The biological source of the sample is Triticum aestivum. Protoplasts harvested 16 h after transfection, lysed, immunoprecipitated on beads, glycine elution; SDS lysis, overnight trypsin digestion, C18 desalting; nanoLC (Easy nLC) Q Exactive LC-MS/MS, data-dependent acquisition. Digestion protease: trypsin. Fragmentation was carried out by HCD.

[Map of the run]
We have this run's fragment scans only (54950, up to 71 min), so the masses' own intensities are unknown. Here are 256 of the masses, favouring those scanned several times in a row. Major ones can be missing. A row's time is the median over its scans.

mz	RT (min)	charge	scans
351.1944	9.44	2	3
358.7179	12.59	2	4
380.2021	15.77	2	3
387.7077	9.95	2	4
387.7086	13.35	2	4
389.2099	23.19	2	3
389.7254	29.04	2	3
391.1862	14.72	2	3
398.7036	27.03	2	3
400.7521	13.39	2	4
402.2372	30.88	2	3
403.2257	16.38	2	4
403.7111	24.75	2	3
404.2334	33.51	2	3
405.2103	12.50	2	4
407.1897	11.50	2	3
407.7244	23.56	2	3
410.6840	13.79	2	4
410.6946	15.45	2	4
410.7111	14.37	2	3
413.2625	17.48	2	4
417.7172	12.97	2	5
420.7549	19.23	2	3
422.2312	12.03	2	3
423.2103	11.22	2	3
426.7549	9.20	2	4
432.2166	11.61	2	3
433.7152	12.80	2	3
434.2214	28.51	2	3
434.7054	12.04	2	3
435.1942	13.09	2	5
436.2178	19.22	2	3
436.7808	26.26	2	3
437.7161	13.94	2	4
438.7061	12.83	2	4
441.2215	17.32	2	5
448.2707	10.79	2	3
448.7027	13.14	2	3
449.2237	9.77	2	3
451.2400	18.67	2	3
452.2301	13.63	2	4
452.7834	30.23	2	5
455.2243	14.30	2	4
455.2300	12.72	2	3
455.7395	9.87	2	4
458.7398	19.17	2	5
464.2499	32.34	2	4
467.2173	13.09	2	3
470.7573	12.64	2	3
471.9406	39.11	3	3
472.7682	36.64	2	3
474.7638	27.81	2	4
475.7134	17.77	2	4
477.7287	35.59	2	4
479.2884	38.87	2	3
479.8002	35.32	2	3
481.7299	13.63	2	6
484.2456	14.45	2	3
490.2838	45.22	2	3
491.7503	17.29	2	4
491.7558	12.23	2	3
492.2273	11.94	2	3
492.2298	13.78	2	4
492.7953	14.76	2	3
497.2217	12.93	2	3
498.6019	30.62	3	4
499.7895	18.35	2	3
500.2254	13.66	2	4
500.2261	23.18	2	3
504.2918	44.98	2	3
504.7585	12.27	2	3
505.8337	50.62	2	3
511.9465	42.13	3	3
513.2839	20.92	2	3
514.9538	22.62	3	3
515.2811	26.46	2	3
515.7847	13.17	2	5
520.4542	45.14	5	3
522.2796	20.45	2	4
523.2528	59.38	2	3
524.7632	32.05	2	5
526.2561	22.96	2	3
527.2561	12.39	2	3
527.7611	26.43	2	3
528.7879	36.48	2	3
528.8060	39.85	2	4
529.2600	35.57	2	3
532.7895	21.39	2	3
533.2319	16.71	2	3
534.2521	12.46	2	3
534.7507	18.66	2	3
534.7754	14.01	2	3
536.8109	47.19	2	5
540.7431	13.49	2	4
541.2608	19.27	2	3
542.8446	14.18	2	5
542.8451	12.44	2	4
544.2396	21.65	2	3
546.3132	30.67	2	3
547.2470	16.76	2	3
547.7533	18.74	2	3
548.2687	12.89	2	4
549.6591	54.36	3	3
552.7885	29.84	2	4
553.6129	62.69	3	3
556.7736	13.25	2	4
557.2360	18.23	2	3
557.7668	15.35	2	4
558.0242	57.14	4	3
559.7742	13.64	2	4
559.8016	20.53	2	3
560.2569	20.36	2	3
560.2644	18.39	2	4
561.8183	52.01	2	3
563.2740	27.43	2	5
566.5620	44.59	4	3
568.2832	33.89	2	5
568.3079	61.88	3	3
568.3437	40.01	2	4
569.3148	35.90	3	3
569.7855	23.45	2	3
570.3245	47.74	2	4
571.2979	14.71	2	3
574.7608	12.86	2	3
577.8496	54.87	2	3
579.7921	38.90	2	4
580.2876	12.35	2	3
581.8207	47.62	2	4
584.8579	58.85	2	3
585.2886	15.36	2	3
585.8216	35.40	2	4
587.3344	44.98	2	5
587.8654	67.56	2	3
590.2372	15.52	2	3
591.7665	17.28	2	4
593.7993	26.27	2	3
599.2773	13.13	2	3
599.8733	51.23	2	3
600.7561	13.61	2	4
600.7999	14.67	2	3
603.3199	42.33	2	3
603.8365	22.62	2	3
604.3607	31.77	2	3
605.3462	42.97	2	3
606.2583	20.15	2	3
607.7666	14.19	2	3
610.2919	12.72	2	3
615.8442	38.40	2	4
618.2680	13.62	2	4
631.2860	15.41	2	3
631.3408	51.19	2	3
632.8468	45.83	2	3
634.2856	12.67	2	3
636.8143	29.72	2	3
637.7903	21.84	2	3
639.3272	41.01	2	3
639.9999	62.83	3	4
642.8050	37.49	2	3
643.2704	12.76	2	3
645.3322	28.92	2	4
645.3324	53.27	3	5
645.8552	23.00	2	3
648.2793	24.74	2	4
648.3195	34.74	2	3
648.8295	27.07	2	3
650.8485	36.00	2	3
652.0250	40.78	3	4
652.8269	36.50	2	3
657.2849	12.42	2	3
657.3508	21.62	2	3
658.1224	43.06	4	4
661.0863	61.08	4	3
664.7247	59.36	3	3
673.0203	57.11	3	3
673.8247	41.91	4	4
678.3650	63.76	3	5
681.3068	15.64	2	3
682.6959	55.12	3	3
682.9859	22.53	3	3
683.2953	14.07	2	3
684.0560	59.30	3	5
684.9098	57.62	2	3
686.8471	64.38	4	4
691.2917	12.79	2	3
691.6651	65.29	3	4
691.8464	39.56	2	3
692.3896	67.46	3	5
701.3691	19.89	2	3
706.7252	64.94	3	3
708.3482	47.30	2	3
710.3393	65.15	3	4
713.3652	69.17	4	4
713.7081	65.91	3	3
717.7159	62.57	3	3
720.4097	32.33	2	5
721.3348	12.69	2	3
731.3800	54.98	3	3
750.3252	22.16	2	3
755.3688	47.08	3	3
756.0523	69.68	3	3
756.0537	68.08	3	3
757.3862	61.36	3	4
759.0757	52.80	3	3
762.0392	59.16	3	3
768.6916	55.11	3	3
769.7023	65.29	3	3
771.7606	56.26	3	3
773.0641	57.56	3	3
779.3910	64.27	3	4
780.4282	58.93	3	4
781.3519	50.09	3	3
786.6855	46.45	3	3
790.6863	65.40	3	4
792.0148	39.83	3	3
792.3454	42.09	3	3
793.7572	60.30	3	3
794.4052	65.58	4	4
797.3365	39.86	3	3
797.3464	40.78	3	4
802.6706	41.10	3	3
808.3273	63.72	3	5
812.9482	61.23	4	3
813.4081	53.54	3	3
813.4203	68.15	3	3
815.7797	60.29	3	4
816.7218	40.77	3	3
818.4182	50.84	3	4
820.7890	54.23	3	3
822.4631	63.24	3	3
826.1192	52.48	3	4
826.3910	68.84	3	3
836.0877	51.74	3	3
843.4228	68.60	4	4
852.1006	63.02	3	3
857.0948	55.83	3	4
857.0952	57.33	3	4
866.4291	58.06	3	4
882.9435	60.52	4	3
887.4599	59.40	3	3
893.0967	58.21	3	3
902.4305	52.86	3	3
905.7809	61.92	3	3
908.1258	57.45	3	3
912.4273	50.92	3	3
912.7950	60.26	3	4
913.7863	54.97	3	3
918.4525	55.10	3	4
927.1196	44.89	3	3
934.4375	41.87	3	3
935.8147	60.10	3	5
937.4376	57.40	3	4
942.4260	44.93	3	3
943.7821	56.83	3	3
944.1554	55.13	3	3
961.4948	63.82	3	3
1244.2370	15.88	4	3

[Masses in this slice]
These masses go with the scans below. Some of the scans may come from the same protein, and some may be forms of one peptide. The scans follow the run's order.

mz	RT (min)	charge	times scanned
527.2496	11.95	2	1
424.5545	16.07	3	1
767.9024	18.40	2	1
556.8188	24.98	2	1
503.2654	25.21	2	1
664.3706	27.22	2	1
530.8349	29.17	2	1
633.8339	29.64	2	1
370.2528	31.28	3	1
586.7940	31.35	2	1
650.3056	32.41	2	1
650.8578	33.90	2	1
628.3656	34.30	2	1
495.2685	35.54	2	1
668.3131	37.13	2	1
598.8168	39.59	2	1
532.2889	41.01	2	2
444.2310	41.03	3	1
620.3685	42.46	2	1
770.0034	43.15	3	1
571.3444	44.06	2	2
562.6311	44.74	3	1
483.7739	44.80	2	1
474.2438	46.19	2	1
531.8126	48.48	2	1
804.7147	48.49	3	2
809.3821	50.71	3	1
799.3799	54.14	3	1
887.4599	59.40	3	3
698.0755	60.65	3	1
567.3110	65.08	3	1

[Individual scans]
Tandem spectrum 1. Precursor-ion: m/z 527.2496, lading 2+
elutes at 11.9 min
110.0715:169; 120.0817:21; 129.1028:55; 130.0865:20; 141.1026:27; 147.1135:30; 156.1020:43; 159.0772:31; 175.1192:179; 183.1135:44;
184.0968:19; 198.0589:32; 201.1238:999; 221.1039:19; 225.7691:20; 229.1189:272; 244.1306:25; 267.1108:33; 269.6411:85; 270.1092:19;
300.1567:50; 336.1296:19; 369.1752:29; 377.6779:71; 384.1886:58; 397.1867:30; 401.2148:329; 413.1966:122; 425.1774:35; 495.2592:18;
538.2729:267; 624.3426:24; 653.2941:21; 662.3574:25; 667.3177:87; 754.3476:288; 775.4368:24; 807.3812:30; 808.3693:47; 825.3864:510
Peptide: DIASEHPER
Confidence: 99%
Also possible: none
Protein: Era-type G domain-containing protein (LOC123183172, A0A3B6A167)
Fragment assignments: 175.1192 = y1 | 401.2148 = y3 | 538.2729 = y4 | 269.6411 = y4^2+ | 667.3177 = y5 | 754.3476 = y6 | 377.6779 = y6^2+ | 825.3864 = y7 | 413.1966 = y7^2+ | 229.1189 = b2 | 300.1567 = b3 | 653.2941 = b6 | 384.1886 = y3-NH3 | 807.3812 = y7-H2O | 369.1752 = b4-H2O | 201.1238 = a2 | 159.0772 = internal AS | 267.1108 = internal EH | 425.1774 = internal ASEH | 110.0715 = immonium H

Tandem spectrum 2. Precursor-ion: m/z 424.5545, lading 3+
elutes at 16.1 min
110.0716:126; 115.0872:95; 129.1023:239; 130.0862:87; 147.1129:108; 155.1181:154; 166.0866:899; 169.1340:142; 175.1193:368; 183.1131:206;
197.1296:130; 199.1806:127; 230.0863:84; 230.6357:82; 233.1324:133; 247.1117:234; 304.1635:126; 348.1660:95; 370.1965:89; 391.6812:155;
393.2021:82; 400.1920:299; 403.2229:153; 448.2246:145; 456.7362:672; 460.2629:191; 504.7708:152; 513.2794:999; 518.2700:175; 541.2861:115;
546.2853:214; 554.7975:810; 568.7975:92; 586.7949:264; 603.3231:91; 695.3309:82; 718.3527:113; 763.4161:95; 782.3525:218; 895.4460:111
Peptide: VM[Oxidation]ILSHDRER
Confidence: 99%
Also possible: none
Protein: Small ribosomal subunit protein bS1c (CFC21_057768, A0A9R1GMN6)
Fragment assignments: 175.1193 = y1 | 304.1635 = y2 | 460.2629 = y3 | 230.6357 = y3^2+ | 400.1920 = y6^2+ | 456.7362 = y7^2+ | 513.2794 = y8^2+ | 586.7949 = y9^2+ | 247.1117 = b2 | 695.3309 = y5-NH3 | 348.1660 = y5-NH3^2+ | 782.3525 = y6-NH3 | 391.6812 = y6-NH3^2+ | 895.4460 = y7-NH3 | 448.2246 = y7-NH3^2+ | 504.7708 = y8-NH3^2+ | 554.7975 = y9-CH4SO^2+ | 183.1131 = b2-CH4SO | 403.2229 = prec-CH4SO^3+ | 110.0716 = immonium H

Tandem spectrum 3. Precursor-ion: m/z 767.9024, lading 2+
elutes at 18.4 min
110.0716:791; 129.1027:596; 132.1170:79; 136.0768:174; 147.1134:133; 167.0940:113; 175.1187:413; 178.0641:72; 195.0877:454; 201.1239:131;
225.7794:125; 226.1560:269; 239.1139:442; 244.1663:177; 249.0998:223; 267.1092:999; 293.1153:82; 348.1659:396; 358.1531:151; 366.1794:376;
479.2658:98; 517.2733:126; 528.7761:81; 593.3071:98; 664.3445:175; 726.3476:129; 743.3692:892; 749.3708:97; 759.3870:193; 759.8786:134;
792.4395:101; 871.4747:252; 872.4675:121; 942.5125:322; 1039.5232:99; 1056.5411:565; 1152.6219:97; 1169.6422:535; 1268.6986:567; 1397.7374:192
Peptide: HEVLNAKPENVER
Confidence: 99%
Also possible: none
Protein: Protein translocase subunit SecA (LOC123078225, A0A3B6GRW8)
Fragment assignments: 175.1187 = y1 | 517.2733 = y4 | 743.3692 = y6 | 871.4747 = y7 | 942.5125 = y8 | 1056.5411 = y9 | 528.7761 = y9^2+ | 1169.6422 = y10 | 1268.6986 = y11 | 1397.7374 = y12 | 267.1092 = b2 | 366.1794 = b3 | 479.2658 = b4 | 593.3071 = b5 | 664.3445 = b6 | 792.4395 = b7 | 726.3476 = y6-NH3 | 1039.5232 = y9-NH3 | 1152.6219 = y10-NH3 | 249.0998 = b2-H2O | 348.1659 = b3-H2O | 872.4675 = b8-NH3 | 239.1139 = a2 | 759.3870 = prec-NH3^2+ | 226.1560 = internal KP | 110.0716 = immonium H

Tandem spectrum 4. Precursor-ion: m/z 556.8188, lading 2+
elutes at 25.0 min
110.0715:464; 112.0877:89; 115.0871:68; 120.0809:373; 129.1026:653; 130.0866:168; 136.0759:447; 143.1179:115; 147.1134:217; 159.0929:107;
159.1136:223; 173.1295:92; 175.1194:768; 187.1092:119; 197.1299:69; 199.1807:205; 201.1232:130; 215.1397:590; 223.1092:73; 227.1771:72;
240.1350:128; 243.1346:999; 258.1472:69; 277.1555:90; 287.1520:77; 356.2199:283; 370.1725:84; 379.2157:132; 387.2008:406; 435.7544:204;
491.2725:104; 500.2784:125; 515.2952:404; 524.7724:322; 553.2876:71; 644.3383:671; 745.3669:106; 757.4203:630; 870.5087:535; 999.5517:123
Peptide: LELIEKPDR
Confidence: 99%
Also possible: none
Protein: Era-type G domain-containing protein (LOC123183172, A0A3B6A167)
Fragment assignments: 175.1194 = y1 | 387.2008 = y3 | 515.2952 = y4 | 258.1472 = y4^2+ | 644.3383 = y5 | 757.4203 = y6 | 379.2157 = y6^2+ | 870.5087 = y7 | 435.7544 = y7^2+ | 999.5517 = y8 | 500.2784 = y8^2+ | 243.1346 = b2 | 356.2199 = b3 | 370.1725 = y3-NH3 | 491.2725 = y8-H2O^2+ | 215.1397 = a2 | 199.1807 = internal LI-CO | 227.1771 = internal LI | 112.0877 = immonium R-NH3

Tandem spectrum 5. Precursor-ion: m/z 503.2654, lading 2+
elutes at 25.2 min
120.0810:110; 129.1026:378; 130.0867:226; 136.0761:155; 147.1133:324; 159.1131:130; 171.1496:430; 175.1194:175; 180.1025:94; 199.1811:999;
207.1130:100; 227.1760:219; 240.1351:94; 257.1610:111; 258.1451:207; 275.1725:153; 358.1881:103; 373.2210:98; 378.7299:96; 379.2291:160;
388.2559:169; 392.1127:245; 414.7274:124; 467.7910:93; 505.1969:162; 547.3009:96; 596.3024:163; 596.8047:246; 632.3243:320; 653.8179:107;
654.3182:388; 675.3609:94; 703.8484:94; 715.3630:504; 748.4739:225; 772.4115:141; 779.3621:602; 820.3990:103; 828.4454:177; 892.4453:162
Peptide: LLM[Oxidation]EDLQK
Confidence: 99%
Also possible: none
Protein: Protochlorophyllide reductase A, chloroplastic (PORA, Q41578)
Fragment assignments: 147.1133 = y1 | 275.1725 = y2 | 388.2559 = y3 | 632.3243 = y5 | 779.3621 = y6 | 892.4453 = y7 | 227.1760 = b2 | 129.1026 = y1-H2O | 130.0867 = y1-NH3 | 257.1610 = y2-H2O | 258.1451 = y2-NH3 | 715.3630 = y6-CH4SO | 828.4454 = y7-CH4SO | 199.1811 = a2 | 392.1127 = internal M[Oxidation]ED | 505.1969 = internal LM[Oxidation]ED

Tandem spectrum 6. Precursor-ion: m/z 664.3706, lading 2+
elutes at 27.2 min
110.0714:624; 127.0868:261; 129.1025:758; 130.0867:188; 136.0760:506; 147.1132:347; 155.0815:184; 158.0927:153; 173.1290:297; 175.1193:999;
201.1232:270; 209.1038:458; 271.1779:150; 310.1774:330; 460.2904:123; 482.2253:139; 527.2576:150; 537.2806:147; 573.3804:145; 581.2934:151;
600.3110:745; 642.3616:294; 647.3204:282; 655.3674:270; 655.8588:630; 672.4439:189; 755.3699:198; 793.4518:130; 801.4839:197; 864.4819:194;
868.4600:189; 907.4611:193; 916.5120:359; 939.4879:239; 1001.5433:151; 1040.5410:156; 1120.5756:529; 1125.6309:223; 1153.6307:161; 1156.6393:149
Peptide: GPTRDEVIATLR
Confidence: 99%
Also possible: none
Protein: Protein translocase subunit SecA (LOC123078225, A0A3B6GRW8)
Fragment assignments: 175.1193 = y1 | 460.2904 = y4 | 573.3804 = y5 | 672.4439 = y6 | 801.4839 = y7 | 916.5120 = y8 | 155.0815 = b2 | 527.2576 = b5 | 755.3699 = b7 | 868.4600 = b8 | 939.4879 = b9 | 1040.5410 = b10 | 1153.6307 = b11 | 158.0927 = y1-NH3 | 271.1779 = y2-NH3 | 1156.6393 = y10-NH3 | 127.0868 = a2 | 1125.6309 = a11 | 655.3674 = prec-H2O^2+ | 655.8588 = prec-NH3^2+

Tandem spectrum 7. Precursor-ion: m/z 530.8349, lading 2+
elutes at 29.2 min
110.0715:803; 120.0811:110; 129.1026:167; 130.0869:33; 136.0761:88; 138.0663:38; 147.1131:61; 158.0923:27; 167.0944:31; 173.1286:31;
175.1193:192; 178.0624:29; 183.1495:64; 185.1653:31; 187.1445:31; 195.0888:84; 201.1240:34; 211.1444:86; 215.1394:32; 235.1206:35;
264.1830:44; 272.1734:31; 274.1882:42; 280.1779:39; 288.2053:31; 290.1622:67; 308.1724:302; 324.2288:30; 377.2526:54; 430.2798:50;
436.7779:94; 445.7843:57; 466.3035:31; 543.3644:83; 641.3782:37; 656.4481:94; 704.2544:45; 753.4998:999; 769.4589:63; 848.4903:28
Peptide: LGHPLIAAIR
Confidence: 99%
Also possible: none
Protein: Delta(3)-Delta(2)-enoyl-CoA isomerase (LOC123064030, A0A3B5Y543)
Fragment assignments: 175.1193 = y1 | 288.2053 = y2 | 430.2798 = y4 | 543.3644 = y5 | 656.4481 = y6 | 753.4998 = y7 | 377.2526 = y7^2+ | 445.7843 = y8^2+ | 308.1724 = b3 | 158.0923 = y1-NH3 | 290.1622 = b3-H2O | 280.1779 = a3 | 167.0944 = internal GH-CO | 183.1495 = internal PL-CO | 195.0888 = internal GH | 211.1444 = internal PL | 235.1206 = internal HP | 324.2288 = internal PLI | 466.3035 = internal PLIAA | 110.0715 = immonium H

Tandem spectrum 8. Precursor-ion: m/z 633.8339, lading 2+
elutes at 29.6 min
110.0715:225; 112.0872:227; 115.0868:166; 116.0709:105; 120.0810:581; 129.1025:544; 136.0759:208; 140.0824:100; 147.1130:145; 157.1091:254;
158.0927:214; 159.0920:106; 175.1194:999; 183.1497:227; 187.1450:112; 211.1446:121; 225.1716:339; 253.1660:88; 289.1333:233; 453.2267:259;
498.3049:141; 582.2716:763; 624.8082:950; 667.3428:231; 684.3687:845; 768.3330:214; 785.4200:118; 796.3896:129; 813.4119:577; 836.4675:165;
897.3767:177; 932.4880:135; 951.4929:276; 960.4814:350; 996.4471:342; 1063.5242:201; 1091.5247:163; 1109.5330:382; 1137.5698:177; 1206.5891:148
Peptide: KWDGAVYASIR picked at isotope +1
Confidence: 85%
Also possible: none
Protein: Delta(3)-Delta(2)-enoyl-CoA isomerase (LOC123064030, A0A3B5Y543)
Fragment assignments: 175.1194 = y1 | 836.4675 = y8 | 951.4929 = y9 | 1137.5698 = y10 | 157.1091 = y1-H2O | 158.0927 = y1-NH3 | 112.0872 = immonium R-NH3 | 136.0759 = immonium Y | 159.0920 = immonium W

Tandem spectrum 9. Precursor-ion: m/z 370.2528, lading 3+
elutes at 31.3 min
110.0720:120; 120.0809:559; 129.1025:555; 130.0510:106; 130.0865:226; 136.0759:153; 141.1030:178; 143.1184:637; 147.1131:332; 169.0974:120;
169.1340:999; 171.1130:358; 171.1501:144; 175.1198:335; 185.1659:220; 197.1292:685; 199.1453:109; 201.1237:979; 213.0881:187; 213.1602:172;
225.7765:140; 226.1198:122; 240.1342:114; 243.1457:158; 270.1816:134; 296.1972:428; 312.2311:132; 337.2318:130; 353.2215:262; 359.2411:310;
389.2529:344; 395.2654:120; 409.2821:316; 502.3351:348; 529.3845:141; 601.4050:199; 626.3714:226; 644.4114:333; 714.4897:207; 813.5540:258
Peptide: VPVVLVLNKK
Confidence: 99%
Also possible: none
Protein: Era-type G domain-containing protein (LOC123183172, A0A3B6A167)
Fragment assignments: 147.1131 = y1 | 389.2529 = y3 | 502.3351 = y4 | 601.4050 = y5 | 714.4897 = y6 | 813.5540 = y7 | 337.2318 = y9^3+ | 197.1292 = b2 | 296.1972 = b3 | 395.2654 = b4 | 129.1025 = y1-H2O | 130.0865 = y1-NH3 | 169.1340 = a2 | 312.2311 = internal VVL | 409.2821 = internal PVVL

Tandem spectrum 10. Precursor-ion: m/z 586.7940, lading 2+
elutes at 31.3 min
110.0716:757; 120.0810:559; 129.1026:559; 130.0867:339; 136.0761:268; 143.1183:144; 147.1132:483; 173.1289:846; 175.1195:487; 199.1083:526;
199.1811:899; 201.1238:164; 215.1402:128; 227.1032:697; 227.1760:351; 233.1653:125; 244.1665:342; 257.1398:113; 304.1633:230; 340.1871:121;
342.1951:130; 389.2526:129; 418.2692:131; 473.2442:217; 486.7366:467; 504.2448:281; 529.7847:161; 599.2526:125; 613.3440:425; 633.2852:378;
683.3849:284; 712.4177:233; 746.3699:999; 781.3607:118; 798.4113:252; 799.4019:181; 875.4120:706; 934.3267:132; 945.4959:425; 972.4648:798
Peptide: SLPELEAEER
Confidence: 99%
Also possible: none
Protein: Protein translocase subunit SecA (LOC123078225, A0A3B6GRW8)
Fragment assignments: 175.1195 = y1 | 304.1633 = y2 | 504.2448 = y4 | 633.2852 = y5 | 746.3699 = y6 | 875.4120 = y7 | 972.4648 = y8 | 486.7366 = y8^2+ | 201.1238 = b2 | 173.1289 = a2 | 340.1871 = internal LPE

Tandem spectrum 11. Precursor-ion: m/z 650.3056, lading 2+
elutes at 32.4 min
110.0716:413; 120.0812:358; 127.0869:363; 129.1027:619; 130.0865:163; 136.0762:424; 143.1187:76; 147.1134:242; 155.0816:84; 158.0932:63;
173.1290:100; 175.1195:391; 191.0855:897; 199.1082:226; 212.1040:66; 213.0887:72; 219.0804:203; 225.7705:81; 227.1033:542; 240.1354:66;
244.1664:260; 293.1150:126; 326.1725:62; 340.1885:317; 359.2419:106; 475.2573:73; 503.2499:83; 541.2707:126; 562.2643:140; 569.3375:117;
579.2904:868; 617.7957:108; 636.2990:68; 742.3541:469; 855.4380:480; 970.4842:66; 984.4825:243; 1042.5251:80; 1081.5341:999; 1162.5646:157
Peptide: M[Oxidation]APELYPYGSR
Confidence: 99%
Also possible: none
Protein: Glucose-6-phosphate 1-dehydrogenase (CAMPLR22A2D_LOCUS551, A0A7H4LBH1)
Fragment assignments: 175.1195 = y1 | 579.2904 = y5 | 742.3541 = y6 | 855.4380 = y7 | 984.4825 = y8 | 1081.5341 = y9 | 541.2707 = y9^2+ | 219.0804 = b2 | 158.0932 = y1-NH3 | 562.2643 = y5-NH3 | 155.0816 = b2-CH4SO | 191.0855 = a2 | 199.1082 = internal PE-CO | 227.1033 = internal PE | 340.1885 = internal PEL | 503.2499 = internal PELY | 136.0762 = immonium Y

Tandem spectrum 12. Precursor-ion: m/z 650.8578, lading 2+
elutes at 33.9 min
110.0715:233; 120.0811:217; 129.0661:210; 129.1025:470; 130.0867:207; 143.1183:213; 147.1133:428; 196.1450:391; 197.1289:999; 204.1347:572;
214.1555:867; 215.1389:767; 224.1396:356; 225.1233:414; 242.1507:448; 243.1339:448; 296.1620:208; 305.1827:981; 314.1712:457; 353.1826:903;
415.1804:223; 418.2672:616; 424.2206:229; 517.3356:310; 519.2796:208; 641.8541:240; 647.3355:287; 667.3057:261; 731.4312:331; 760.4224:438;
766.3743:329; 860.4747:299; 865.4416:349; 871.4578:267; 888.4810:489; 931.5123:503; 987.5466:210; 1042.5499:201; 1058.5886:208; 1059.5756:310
Peptide: QLQAEDVVITGK
Confidence: 99%
Also possible: none
Protein: Small ribosomal subunit protein bS1c (CFC21_057768, A0A9R1GMN6)
Fragment assignments: 147.1133 = y1 | 204.1347 = y2 | 305.1827 = y3 | 418.2672 = y4 | 517.3356 = y5 | 731.4312 = y7 | 860.4747 = y8 | 931.5123 = y9 | 1059.5756 = y10 | 242.1507 = b2 | 129.1025 = y1-H2O | 130.0867 = y1-NH3 | 1042.5499 = y10-NH3 | 224.1396 = b2-H2O | 225.1233 = b2-NH3 | 353.1826 = b3-NH3 | 424.2206 = b4-NH3 | 667.3057 = b6-H2O | 766.3743 = b7-H2O | 865.4416 = b8-H2O | 214.1555 = a2 | 641.8541 = prec-H2O^2+ | 197.1289 = internal IT-H2O | 215.1389 = internal IT | 314.1712 = internal DVV | 415.1804 = internal AEDV

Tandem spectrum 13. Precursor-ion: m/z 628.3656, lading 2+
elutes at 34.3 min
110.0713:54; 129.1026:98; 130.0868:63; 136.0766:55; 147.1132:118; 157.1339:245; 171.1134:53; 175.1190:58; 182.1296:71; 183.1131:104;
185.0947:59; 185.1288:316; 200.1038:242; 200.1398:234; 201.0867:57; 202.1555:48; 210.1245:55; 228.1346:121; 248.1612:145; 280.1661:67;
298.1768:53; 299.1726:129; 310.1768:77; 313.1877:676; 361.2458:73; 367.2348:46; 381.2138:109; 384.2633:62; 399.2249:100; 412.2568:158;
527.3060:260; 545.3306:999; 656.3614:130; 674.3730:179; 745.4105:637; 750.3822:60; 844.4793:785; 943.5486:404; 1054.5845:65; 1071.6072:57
Peptide: LAQVVAEPSLTK
Confidence: 99%
Also possible: none
Protein: Protochlorophyllide reductase A, chloroplastic (PORA, Q41578)
Fragment assignments: 147.1132 = y1 | 248.1612 = y2 | 361.2458 = y3 | 545.3306 = y5 | 674.3730 = y6 | 745.4105 = y7 | 844.4793 = y8 | 943.5486 = y9 | 1071.6072 = y10 | 185.1288 = b2 | 313.1877 = b3 | 412.2568 = b4 | 129.1026 = y1-H2O | 130.0868 = y1-NH3 | 656.3614 = y6-H2O | 1054.5845 = y10-NH3 | 527.3060 = y10-H2O^2+ | 157.1339 = a2 | 384.2633 = a4 | 171.1134 = internal VA | 200.1038 = internal AQ | 200.1398 = internal QV-CO | 201.0867 = internal AE | 228.1346 = internal QV | 280.1661 = internal PSL-H2O | 298.1768 = internal PSL | 299.1726 = internal AQV | 399.2249 = internal VVAE

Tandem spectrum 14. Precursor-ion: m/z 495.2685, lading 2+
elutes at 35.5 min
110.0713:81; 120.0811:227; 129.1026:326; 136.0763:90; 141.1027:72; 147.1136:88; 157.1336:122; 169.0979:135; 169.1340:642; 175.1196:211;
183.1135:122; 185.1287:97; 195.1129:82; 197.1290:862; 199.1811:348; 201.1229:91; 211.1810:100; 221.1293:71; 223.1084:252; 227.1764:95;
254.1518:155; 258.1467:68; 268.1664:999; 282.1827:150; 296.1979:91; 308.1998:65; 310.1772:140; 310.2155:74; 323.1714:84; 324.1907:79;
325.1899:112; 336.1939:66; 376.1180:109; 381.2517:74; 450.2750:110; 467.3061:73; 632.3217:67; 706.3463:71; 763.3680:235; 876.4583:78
Relative to scan 5, this peptide measures about 15.99 Da lighter. Shared peaks include that scan's b2, y1 and y5. Moved by the same mass: scan 5's y6 to 763.3680, y7 to 876.4583.
Peptide: LLMEDLQK
Confidence: 90%
Also possible: none
Protein: Protochlorophyllide reductase A, chloroplastic (PORA, Q41578)
Fragment assignments: 147.1136 = y1 | 632.3217 = y5 | 763.3680 = y6 | 876.4583 = y7 | 227.1764 = b2 | 129.1026 = y1-H2O | 258.1467 = y2-NH3 | 199.1811 = a2

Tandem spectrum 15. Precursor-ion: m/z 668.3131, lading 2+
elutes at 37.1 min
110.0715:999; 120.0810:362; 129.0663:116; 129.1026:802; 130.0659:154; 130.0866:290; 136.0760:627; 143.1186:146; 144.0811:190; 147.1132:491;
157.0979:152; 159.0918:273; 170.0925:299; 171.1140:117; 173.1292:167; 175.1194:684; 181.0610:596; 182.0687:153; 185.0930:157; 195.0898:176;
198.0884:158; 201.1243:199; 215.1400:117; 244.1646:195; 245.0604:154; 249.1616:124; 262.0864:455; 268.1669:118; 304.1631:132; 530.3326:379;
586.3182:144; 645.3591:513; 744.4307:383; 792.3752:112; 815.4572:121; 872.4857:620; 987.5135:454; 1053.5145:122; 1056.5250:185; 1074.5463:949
Peptide: NM[Oxidation]SDGAVDLLER
Confidence: 99%
Also possible: none
Protein: Mitogen-activated protein kinase (LOC123049193, A0A3B5Y080)
Fragment assignments: 175.1194 = y1 | 304.1631 = y2 | 530.3326 = y4 | 645.3591 = y5 | 744.4307 = y6 | 815.4572 = y7 | 872.4857 = y8 | 987.5135 = y9 | 1074.5463 = y10 | 262.0864 = b2 | 198.0884 = b2-CH4SO | 245.0604 = b2-NH3

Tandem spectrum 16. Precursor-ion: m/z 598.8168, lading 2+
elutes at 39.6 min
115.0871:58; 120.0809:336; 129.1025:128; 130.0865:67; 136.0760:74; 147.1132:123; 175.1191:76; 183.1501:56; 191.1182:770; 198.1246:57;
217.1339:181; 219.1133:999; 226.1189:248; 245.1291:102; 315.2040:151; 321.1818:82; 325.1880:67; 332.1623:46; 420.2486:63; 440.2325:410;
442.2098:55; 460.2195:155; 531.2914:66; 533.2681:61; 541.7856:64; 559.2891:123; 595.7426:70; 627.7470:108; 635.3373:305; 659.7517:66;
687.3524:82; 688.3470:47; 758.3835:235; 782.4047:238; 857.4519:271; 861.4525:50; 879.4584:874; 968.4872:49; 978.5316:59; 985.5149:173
Peptide: AFVPFSQVSSK
Confidence: 99%
Also possible: none
Protein: Small ribosomal subunit protein bS1c (CFC21_057768, A0A9R1GMN6)
Fragment assignments: 147.1132 = y1 | 321.1818 = y3 | 420.2486 = y4 | 635.3373 = y6 | 782.4047 = y7 | 879.4584 = y8 | 440.2325 = y8^2+ | 978.5316 = y9 | 219.1133 = b2 | 129.1025 = y1-H2O | 130.0865 = y1-NH3 | 861.4525 = y8-H2O | 191.1182 = a2 | 217.1339 = internal PF-CO | 245.1291 = internal PF | 332.1623 = internal PFS | 460.2195 = internal PFSQ | 559.2891 = internal PFSQV | 120.0809 = immonium F
Probably mixed in: LPQVASYVYR, charge 2, m/z 598.33; its peaks: 175.1191 = y1 | 687.3524 = y5 | 758.3835 = y6 | 857.4519 = y7 | 985.5149 = y8

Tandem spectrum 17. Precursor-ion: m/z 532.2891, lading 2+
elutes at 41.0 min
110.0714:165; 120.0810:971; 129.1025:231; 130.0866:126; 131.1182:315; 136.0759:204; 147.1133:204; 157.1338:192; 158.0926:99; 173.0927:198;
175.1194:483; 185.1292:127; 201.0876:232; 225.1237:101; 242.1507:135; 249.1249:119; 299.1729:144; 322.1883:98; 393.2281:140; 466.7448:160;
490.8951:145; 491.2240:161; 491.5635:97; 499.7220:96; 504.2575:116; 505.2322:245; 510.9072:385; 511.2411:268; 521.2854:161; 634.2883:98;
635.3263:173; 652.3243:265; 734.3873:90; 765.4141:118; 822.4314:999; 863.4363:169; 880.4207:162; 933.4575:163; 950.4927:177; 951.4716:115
Peptide: IQGLMQAFR
Confidence: 99%
Also possible: none
Protein: Protein translocase subunit SecA (LOC123078225, A0A3B6GRW8)
Fragment assignments: 175.1194 = y1 | 322.1883 = y2 | 393.2281 = y3 | 521.2854 = y4 | 652.3243 = y5 | 765.4141 = y6 | 822.4314 = y7 | 950.4927 = y8 | 242.1507 = b2 | 299.1729 = b3 | 158.0926 = y1-NH3 | 504.2575 = y4-NH3 | 933.4575 = y8-NH3 | 225.1237 = b2-NH3 | 120.0810 = immonium F

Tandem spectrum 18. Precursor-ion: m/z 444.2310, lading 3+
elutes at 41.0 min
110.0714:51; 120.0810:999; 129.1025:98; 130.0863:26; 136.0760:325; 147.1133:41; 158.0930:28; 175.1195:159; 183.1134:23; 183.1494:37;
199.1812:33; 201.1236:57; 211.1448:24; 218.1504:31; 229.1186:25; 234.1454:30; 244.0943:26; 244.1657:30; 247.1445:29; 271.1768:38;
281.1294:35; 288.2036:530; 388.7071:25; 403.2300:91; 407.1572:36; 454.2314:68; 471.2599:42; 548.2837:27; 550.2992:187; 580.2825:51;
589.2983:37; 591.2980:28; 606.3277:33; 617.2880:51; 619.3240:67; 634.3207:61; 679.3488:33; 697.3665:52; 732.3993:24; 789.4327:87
Peptide: KVENYFFDIR
Confidence: 99%
Also possible: none
Protein: Protein translocase subunit SecA (LOC123078225, A0A3B6GRW8)
Fragment assignments: 175.1195 = y1 | 288.2036 = y2 | 403.2300 = y3 | 550.2992 = y4 | 697.3665 = y5 | 471.2599 = b4 | 634.3207 = b5 | 158.0930 = y1-NH3 | 271.1768 = y2-NH3 | 211.1448 = b2-NH3 | 454.2314 = b4-NH3 | 617.2880 = b5-NH3 | 606.3277 = a5 | 201.1236 = internal VE-CO | 229.1186 = internal VE | 244.0943 = internal EN | 407.1572 = internal ENY | 120.0810 = immonium F | 136.0760 = immonium Y

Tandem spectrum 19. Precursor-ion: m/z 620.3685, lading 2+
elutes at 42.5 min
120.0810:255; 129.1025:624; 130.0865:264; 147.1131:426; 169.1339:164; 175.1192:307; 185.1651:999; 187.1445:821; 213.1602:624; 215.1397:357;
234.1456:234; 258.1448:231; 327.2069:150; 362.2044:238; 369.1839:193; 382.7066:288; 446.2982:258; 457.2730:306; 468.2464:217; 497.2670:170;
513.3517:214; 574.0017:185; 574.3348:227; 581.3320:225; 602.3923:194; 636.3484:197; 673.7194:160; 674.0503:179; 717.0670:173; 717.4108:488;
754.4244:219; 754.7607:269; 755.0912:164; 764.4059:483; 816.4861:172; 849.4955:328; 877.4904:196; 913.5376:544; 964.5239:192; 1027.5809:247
Peptide: IVNPVDGVIVSK
Confidence: 99%
Also possible: none
Protein: Protein translocase subunit SecA (LOC123078225, A0A3B6GRW8)
Fragment assignments: 147.1131 = y1 | 234.1456 = y2 | 446.2982 = y4 | 602.3923 = y6 | 717.4108 = y7 | 816.4861 = y8 | 913.5376 = y9 | 457.2730 = y9^2+ | 1027.5809 = y10 | 213.1602 = b2 | 327.2069 = b3 | 129.1025 = y1-H2O | 130.0865 = y1-NH3 | 185.1651 = a2 | 468.2464 = internal PVDGV | 581.3320 = internal PVDGVI

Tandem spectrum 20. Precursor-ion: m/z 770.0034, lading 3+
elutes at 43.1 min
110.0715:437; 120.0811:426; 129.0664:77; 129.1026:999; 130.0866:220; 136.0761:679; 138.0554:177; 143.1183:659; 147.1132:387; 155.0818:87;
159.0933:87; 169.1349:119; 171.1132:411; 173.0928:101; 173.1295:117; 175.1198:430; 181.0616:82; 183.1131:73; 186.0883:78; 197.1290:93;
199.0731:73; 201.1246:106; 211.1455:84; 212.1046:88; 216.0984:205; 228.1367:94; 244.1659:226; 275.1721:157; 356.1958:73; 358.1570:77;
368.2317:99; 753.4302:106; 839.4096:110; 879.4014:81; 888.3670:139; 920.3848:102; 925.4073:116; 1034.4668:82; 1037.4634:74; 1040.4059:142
Peptide: GLAGGLSGASGSAM[Oxidation]IDGDESFDGAK with a sodium ion in place of a proton (+21.982 Da) (unlocalised)
Confidence: 40%
Also possible: none
Protein: Protochlorophyllide reductase A, chloroplastic (PORA, Q41578), if the peptide is right
Fragment assignments: 147.1132 = y1 | 275.1721 = y3 | 925.4073 = y9 | 920.3848 = y19^2+ | 171.1132 = b2 | 356.1958 = b5 | 129.1026 = y1-H2O | 130.0866 = y1-NH3 | 201.1246 = y2-NH3 | 143.1183 = a2 | 186.0883 = internal AGG | 216.0984 = internal SGA | 228.1367 = internal GGL | 120.0811 = immonium F

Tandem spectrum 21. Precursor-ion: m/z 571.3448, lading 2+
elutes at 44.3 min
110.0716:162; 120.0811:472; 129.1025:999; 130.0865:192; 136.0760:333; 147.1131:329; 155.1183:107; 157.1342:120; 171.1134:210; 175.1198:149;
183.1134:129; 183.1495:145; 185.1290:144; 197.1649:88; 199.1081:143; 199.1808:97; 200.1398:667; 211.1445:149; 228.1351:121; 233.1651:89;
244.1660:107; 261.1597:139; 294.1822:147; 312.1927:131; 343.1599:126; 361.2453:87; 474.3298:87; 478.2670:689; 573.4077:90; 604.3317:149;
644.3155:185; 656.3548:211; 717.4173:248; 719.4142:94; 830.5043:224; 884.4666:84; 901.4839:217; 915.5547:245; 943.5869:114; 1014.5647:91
Peptide: TPLIISGLAEK
Confidence: 99%
Also possible: none
Protein: Protein translocase subunit SecA (LOC123078225, A0A3B6GRW8)
Fragment assignments: 147.1131 = y1 | 604.3317 = y6 | 717.4173 = y7 | 830.5043 = y8 | 943.5869 = y9 | 199.1081 = b2 | 312.1927 = b3 | 129.1025 = y1-H2O | 130.0865 = y1-NH3 | 294.1822 = b3-H2O | 171.1134 = a2

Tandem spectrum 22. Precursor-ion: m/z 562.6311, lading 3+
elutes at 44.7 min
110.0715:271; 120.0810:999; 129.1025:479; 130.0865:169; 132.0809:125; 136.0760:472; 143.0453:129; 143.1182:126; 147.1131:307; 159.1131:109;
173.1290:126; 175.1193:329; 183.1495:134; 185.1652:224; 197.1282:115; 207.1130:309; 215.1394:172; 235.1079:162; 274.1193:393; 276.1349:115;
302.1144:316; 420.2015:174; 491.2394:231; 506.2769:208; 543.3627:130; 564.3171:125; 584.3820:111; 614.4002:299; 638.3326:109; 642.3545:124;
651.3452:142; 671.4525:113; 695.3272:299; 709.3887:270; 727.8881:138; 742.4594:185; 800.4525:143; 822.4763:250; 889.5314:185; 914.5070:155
Peptide: VLVDHSIVQGFAMGGR
Confidence: 90%
Also possible: none
Protein: Sucrose:fructan 6-fructosyltransferase (CFC21_106408, A0A9R1ME94)
Fragment assignments: 175.1193 = y1 | 420.2015 = y4 | 491.2394 = y5 | 695.3272 = y7 | 564.3171 = b5 | 651.3452 = b6 | 185.1652 = a2 | 276.1349 = internal GFA | 110.0715 = immonium H | 120.0810 = immonium F
Probably mixed in: AYFQAAIALR, charge 2, m/z 562.32; its peaks: 235.1079 = b2 | 543.3627 = y5 | 614.4002 = y6 | 742.4594 = y7 | 889.5314 = y8

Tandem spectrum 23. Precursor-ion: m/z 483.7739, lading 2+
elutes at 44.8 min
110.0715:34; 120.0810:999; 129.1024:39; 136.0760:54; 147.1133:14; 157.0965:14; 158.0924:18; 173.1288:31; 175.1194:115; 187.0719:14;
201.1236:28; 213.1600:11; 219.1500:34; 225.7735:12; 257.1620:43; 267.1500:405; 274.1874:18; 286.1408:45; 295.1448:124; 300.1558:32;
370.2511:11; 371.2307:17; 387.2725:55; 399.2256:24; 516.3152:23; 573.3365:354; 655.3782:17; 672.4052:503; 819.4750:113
Peptide: FFVGEIVR
Confidence: 99%
Also possible: none
Protein: Era-type G domain-containing protein (LOC123183172, A0A3B6A167)
Fragment assignments: 175.1194 = y1 | 274.1874 = y2 | 387.2725 = y3 | 516.3152 = y4 | 573.3365 = y5 | 672.4052 = y6 | 819.4750 = y7 | 295.1448 = b2 | 158.0924 = y1-NH3 | 257.1620 = y2-NH3 | 655.3782 = y6-NH3 | 267.1500 = a2 | 129.1024 = internal VG-CO | 157.0965 = internal VG | 187.0719 = internal GE | 213.1600 = internal IV | 286.1408 = internal VGE | 300.1558 = internal GEI | 399.2256 = internal VGEI | 120.0810 = immonium F

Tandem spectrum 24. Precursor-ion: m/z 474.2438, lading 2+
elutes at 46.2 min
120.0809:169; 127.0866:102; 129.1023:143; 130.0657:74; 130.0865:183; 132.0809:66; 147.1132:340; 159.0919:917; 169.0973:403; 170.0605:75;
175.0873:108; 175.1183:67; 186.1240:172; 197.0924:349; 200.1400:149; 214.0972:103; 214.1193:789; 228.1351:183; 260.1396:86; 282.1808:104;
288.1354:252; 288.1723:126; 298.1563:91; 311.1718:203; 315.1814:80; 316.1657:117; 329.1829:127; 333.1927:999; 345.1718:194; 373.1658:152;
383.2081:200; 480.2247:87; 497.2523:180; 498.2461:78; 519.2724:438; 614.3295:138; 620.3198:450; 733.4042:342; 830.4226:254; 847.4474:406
Peptide: none found

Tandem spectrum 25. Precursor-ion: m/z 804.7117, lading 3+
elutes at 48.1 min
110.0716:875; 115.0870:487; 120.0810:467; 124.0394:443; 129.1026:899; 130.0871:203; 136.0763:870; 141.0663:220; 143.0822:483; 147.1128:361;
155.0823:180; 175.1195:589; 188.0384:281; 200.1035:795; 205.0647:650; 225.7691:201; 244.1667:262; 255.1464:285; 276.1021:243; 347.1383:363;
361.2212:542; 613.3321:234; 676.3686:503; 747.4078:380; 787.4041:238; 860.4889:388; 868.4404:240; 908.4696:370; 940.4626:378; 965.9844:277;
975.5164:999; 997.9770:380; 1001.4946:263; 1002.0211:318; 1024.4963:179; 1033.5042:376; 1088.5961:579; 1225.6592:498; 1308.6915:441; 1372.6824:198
Peptide: AAGM[Oxidation]ADGSYTVM[Oxidation]HLDLASLDSVR
Confidence: 99%
Also possible: none
Protein: Protochlorophyllide reductase A, chloroplastic (PORA, Q41578)
Fragment assignments: 175.1195 = y1 | 361.2212 = y3 | 676.3686 = y6 | 747.4078 = y7 | 860.4889 = y8 | 975.5164 = y9 | 1088.5961 = y10 | 1225.6592 = y11 | 613.3321 = y11^2+ | 1372.6824 = y12 | 868.4404 = y15^2+ | 940.4626 = y17^2+ | 997.9770 = y18^2+ | 1033.5042 = y19^2+ | 143.0822 = b2 | 200.1035 = b3 | 347.1383 = b4 | 1308.6915 = y12-CH4SO | 908.4696 = y17-CH4SO^2+ | 965.9844 = y18-CH4SO^2+ | 1001.4946 = y19-CH4SO^2+ | 1024.4963 = y19-H2O^2+ | 115.0870 = a2 | 205.0647 = internal GM[Oxidation] | 276.1021 = internal AGM[Oxidation] | 110.0716 = immonium H | 136.0763 = immonium Y

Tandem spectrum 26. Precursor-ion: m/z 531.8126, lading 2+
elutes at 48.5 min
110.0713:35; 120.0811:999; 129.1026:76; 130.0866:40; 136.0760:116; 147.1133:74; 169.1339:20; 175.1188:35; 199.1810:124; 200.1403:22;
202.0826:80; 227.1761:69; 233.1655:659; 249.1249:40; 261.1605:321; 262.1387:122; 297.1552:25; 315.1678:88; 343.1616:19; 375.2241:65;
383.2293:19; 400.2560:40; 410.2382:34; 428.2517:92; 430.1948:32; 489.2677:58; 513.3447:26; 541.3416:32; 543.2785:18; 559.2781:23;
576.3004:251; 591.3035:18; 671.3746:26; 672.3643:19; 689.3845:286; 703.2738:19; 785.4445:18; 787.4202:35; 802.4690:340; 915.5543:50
Peptide: FLILSNIDK
Confidence: 99%
Also possible: none
Protein: Protein translocase subunit SecA (LOC123078225, A0A3B6GRW8)
Fragment assignments: 147.1133 = y1 | 262.1387 = y2 | 375.2241 = y3 | 489.2677 = y4 | 576.3004 = y5 | 689.3845 = y6 | 802.4690 = y7 | 915.5543 = y8 | 261.1605 = b2 | 129.1026 = y1-H2O | 130.0866 = y1-NH3 | 559.2781 = y5-NH3 | 672.3643 = y6-NH3 | 785.4445 = y7-NH3 | 671.3746 = b6-NH3 | 233.1655 = a2 | 199.1810 = internal LI-CO | 202.0826 = internal SN | 227.1761 = internal LI | 297.1552 = internal LSN-H2O | 315.1678 = internal LSN | 343.1616 = internal NID | 428.2517 = internal ILSN | 430.1948 = internal SNID | 120.0811 = immonium F

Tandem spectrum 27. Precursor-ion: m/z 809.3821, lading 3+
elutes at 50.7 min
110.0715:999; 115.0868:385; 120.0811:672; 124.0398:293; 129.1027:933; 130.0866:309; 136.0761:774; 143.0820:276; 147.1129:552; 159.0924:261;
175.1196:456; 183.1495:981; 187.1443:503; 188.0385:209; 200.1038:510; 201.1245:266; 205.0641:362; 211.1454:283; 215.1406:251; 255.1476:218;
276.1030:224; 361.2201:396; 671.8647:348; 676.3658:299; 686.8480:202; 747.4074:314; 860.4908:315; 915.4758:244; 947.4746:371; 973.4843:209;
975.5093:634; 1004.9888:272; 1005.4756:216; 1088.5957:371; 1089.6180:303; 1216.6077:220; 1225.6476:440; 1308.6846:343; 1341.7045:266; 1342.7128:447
Peptide: AAGM[Oxidation]ADGSYTIM[Oxidation]HLDLASLDSVR
Confidence: 99%
Also possible: none
Protein: a variant or close relative of Protochlorophyllide reductase A, chloroplastic (PORA, Q41578)
Fragment assignments: 175.1196 = y1 | 361.2201 = y3 | 676.3658 = y6 | 747.4074 = y7 | 860.4908 = y8 | 975.5093 = y9 | 1088.5957 = y10 | 1225.6476 = y11 | 686.8480 = y12^2+ | 947.4746 = y17^2+ | 1004.9888 = y18^2+ | 143.0820 = b2 | 200.1038 = b3 | 915.4758 = y17-CH4SO^2+ | 115.0868 = a2 | 187.1443 = internal TI-CO | 201.1245 = internal SL | 205.0641 = internal GM[Oxidation] | 215.1406 = internal TI | 276.1030 = internal AGM[Oxidation] | 110.0715 = immonium H | 136.0761 = immonium Y

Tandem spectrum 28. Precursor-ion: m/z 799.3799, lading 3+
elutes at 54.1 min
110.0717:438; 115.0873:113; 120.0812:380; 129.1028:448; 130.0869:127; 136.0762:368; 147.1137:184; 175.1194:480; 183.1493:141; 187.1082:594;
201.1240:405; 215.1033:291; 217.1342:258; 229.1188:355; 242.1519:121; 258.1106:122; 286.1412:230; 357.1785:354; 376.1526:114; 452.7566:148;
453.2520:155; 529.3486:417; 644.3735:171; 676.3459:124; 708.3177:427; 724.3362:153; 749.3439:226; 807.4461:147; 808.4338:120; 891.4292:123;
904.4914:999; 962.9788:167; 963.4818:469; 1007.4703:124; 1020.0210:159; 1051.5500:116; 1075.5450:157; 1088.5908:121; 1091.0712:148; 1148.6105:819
Peptide: AAGMADGSYTIMHLDLASLDSVR picked at isotope +2
Confidence: 25%
Also possible: MALPSTSIVNGMADDGASGAGGSTAR picked at isotope +2 (prob. 20%)
Protein: a variant or close relative of Protochlorophyllide reductase A, chloroplastic (PORA, Q41578), if the peptide is right
Fragment assignments, assuming the first: 175.1194 = y1 | 1088.5908 = y10 | 115.0873 = a2 | 110.0717 = immonium H | 136.0762 = immonium Y

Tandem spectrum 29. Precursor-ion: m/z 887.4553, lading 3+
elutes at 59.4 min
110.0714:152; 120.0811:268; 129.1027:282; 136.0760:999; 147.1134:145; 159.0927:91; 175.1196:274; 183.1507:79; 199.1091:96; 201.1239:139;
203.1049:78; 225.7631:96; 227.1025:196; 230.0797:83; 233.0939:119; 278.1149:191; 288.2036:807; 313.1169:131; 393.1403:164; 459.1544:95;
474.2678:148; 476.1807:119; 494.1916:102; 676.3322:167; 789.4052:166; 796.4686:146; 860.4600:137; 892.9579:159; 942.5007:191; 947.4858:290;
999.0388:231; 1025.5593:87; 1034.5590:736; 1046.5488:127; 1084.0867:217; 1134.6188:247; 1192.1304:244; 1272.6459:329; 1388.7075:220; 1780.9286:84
Peptide: YNDTVALVNRLEPEVSALSDADLR
Confidence: 99%
Also possible: none
Protein: Protein translocase subunit SecA (LOC123078225, A0A3B6GRW8)
Fragment assignments: 175.1196 = y1 | 288.2036 = y2 | 474.2678 = y4 | 676.3322 = y6 | 789.4052 = y7 | 860.4600 = y8 | 947.4858 = y9 | 1046.5488 = y10 | 1272.6459 = y12 | 892.9579 = y16^2+ | 942.5007 = y17^2+ | 999.0388 = y18^2+ | 1034.5590 = y19^2+ | 1084.0867 = y20^2+ | 1134.6188 = y21^2+ | 1192.1304 = y22^2+ | 278.1149 = b2 | 393.1403 = b3 | 494.1916 = b4 | 1388.7075 = b12 | 1025.5593 = y19-H2O^2+ | 476.1807 = b4-H2O | 199.1091 = internal EP-CO | 201.1239 = internal TV | 227.1025 = internal EP | 230.0797 = internal ND | 136.0760 = immonium Y

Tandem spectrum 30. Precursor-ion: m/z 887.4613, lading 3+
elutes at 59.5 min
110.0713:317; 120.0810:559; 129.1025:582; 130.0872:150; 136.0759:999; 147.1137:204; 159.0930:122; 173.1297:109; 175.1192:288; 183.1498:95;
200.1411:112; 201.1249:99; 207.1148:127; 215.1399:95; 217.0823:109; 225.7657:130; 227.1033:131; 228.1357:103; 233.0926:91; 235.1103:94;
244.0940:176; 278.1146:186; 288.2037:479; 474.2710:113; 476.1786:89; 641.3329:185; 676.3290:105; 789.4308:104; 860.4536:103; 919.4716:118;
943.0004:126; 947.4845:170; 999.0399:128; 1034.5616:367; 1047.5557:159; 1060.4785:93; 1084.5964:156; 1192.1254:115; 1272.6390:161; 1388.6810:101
Same precursor as scan 29 and at about the same time. Shared peaks include scan 29's y4, y6, y8, y9, y12, y18^2+, y19^2+ and y22^2+.
Peptide: YNDTVALVNRLEPEVSALSDADLR
Confidence: 90%
Also possible: none
Protein: Protein translocase subunit SecA (LOC123078225, A0A3B6GRW8)
Fragment assignments: 175.1192 = y1 | 288.2037 = y2 | 474.2710 = y4 | 676.3290 = y6 | 860.4536 = y8 | 947.4845 = y9 | 1272.6390 = y12 | 999.0399 = y18^2+ | 1034.5616 = y19^2+ | 1192.1254 = y22^2+ | 278.1146 = b2 | 476.1786 = b4-H2O | 173.1297 = internal TV-CO | 201.1249 = internal TV | 217.0823 = internal DT | 227.1033 = internal EP | 136.0759 = immonium Y

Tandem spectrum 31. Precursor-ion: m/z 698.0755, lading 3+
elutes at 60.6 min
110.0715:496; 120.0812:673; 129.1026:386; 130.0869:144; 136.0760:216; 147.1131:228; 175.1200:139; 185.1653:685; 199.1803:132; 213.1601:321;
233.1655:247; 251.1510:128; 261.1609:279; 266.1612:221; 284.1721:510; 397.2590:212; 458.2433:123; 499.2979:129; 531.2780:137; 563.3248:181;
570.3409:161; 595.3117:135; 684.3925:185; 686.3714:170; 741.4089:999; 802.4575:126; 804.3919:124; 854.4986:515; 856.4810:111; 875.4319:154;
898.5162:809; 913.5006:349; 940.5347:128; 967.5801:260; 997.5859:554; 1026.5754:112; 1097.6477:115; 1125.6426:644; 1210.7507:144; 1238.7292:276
Peptide: VLGLRPFDVQLIGGMVLHK
Confidence: 99%
Also possible: none
Protein: Protein translocase subunit SecA (LOC123078225, A0A3B6GRW8)
Fragment assignments: 147.1131 = y1 | 284.1721 = y2 | 397.2590 = y3 | 684.3925 = y6 | 741.4089 = y7 | 854.4986 = y8 | 967.5801 = y9 | 940.5347 = y17^2+ | 213.1601 = b2 | 898.5162 = b8 | 997.5859 = b9 | 499.2979 = b9^2+ | 1125.6426 = b10 | 563.3248 = b10^2+ | 1238.7292 = b11 | 129.1026 = y1-H2O | 130.0869 = y1-NH3 | 266.1612 = y2-H2O | 185.1653 = a2 | 1097.6477 = a10 | 251.1510 = internal LH | 110.0715 = immonium H | 120.0812 = immonium F

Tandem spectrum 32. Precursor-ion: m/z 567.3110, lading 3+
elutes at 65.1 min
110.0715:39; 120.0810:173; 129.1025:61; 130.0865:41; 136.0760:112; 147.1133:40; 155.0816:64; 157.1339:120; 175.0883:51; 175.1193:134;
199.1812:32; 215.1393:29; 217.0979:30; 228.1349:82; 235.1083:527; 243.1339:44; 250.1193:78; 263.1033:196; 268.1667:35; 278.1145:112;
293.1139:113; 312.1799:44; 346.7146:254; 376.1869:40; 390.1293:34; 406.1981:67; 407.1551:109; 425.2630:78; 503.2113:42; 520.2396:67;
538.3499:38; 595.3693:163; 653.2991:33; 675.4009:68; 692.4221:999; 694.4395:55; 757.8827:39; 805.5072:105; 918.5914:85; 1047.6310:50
Peptide: DFLNYELIPGILHR
Confidence: 99%
Also possible: none
Protein: Sucrose:fructan 6-fructosyltransferase (CFC21_106408, A0A9R1ME94)
Fragment assignments: 175.1193 = y1 | 312.1799 = y2 | 425.2630 = y3 | 538.3499 = y4 | 595.3693 = y5 | 692.4221 = y6 | 346.7146 = y6^2+ | 805.5072 = y7 | 918.5914 = y8 | 1047.6310 = y9 | 263.1033 = b2 | 376.1869 = b3 | 653.2991 = b5 | 675.4009 = y6-NH3 | 235.1083 = a2 | 155.0816 = internal PG | 215.1393 = internal EL-CO | 228.1349 = internal LN | 243.1339 = internal EL | 250.1193 = internal NY-CO | 268.1667 = internal IPG | 278.1145 = internal NY | 293.1139 = internal YE | 406.1981 = internal YEL | 407.1551 = internal NYE | 520.2396 = internal LNYE | 110.0715 = immonium H | 120.0810 = immonium F | 136.0760 = immonium Y

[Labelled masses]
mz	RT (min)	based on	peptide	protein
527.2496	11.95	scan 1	DIASEHPER	Era-type G domain-containing protein (A0A3B6A167)
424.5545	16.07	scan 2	VM[Oxidation]ILSHDRER	Small ribosomal subunit protein bS1c (A0A9R1GMN6)
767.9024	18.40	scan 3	HEVLNAKPENVER	Protein translocase subunit SecA (A0A3B6GRW8)
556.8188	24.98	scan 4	LELIEKPDR	Era-type G domain-containing protein (A0A3B6A167)
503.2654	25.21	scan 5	LLM[Oxidation]EDLQK	PORA
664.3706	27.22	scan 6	GPTRDEVIATLR	Protein translocase subunit SecA (A0A3B6GRW8)
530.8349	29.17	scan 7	LGHPLIAAIR	Delta(3)-Delta(2)-enoyl-CoA isomerase (A0A3B5Y543)
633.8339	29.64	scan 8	KWDGAVYASIR picked at isotope +1	Delta(3)-Delta(2)-enoyl-CoA isomerase (A0A3B5Y543)
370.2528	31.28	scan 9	VPVVLVLNKK	Era-type G domain-containing protein (A0A3B6A167)
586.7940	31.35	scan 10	SLPELEAEER	Protein translocase subunit SecA (A0A3B6GRW8)
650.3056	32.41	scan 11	M[Oxidation]APELYPYGSR	Glucose-6-phosphate 1-dehydrogenase (A0A7H4LBH1)
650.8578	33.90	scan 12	QLQAEDVVITGK	Small ribosomal subunit protein bS1c (A0A9R1GMN6)
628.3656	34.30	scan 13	LAQVVAEPSLTK	PORA
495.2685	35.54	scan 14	LLMEDLQK	PORA
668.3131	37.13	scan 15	NM[Oxidation]SDGAVDLLER	Mitogen-activated protein kinase (A0A3B5Y080)
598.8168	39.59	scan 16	AFVPFSQVSSK	Small ribosomal subunit protein bS1c (A0A9R1GMN6)
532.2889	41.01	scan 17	IQGLMQAFR	Protein translocase subunit SecA (A0A3B6GRW8)
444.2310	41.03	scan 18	KVENYFFDIR	Protein translocase subunit SecA (A0A3B6GRW8)
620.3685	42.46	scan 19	IVNPVDGVIVSK	Protein translocase subunit SecA (A0A3B6GRW8)
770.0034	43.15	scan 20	GLAGGLSGASGSAM[Oxidation]IDGDESFDGAK with a sodium ion in place of a proton (+21.982 Da); the site is not settled (only a guess)	PORA, if the peptide is right
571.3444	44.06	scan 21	TPLIISGLAEK	Protein translocase subunit SecA (A0A3B6GRW8)
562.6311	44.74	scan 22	VLVDHSIVQGFAMGGR	Sucrose:fructan 6-fructosyltransferase (A0A9R1ME94)
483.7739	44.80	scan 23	FFVGEIVR	Era-type G domain-containing protein (A0A3B6A167)
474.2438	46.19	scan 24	not assigned	-
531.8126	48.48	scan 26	FLILSNIDK	Protein translocase subunit SecA (A0A3B6GRW8)
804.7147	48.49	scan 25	AAGM[Oxidation]ADGSYTVM[Oxidation]HLDLASLDSVR	PORA
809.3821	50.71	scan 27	AAGM[Oxidation]ADGSYTIM[Oxidation]HLDLASLDSVR	a variant or close relative of PORA
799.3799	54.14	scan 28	AAGMADGSYTIMHLDLASLDSVR picked at isotope +2 (only a guess)	a variant or close relative of PORA, if the peptide is right
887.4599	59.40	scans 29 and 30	YNDTVALVNRLEPEVSALSDADLR	Protein translocase subunit SecA (A0A3B6GRW8)
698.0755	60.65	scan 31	VLGLRPFDVQLIGGMVLHK	Protein translocase subunit SecA (A0A3B6GRW8)
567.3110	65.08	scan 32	DFLNYELIPGILHR	Sucrose:fructan 6-fructosyltransferase (A0A9R1ME94)

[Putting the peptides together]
- Scans 1, 4, 9 and 23: 4 peptides of Era-type G domain-containing protein (LOC123183172, A0A3B6A167). These scans cover residues 74-82, 217-226 and 282-298 of its 403 residues.
- Scans 2, 12 and 16: 3 peptides of Small ribosomal subunit protein bS1c (CFC21_057768, A0A9R1GMN6). These scans cover residues 172-183, 201-211 and 305-314 of its 398 residues.
- Scans 3, 6, 10, 17, 18, 19, 21, 26, 29, 30 and 31: 10 peptides of Protein translocase subunit SecA (LOC123078225, A0A3B6GRW8). These scans cover residues 79-102, 136-154, 280-290, 516-528, 577-588, 631-640, 648-659, 735-743, 764-773 and 899-907 of its 998 residues.
- Scans 5, 13, 14, 25 and 27: 4 peptides of Protochlorophyllide reductase A, chloroplastic (PORA, Q41578) or of its close relatives. Scans 20 and 28 may belong here too.
- Scans 7 and 8: 2 peptides of Delta(3)-Delta(2)-enoyl-CoA isomerase (LOC123064030, A0A3B5Y543). These scans cover residues 23-32 and 205-215 of its 244 residues.
- Scans 22 and 32: 2 peptides of Sucrose:fructan 6-fructosyltransferase (CFC21_106408, A0A9R1ME94). These scans cover residues 263-276 and 550-565 of its 621 residues.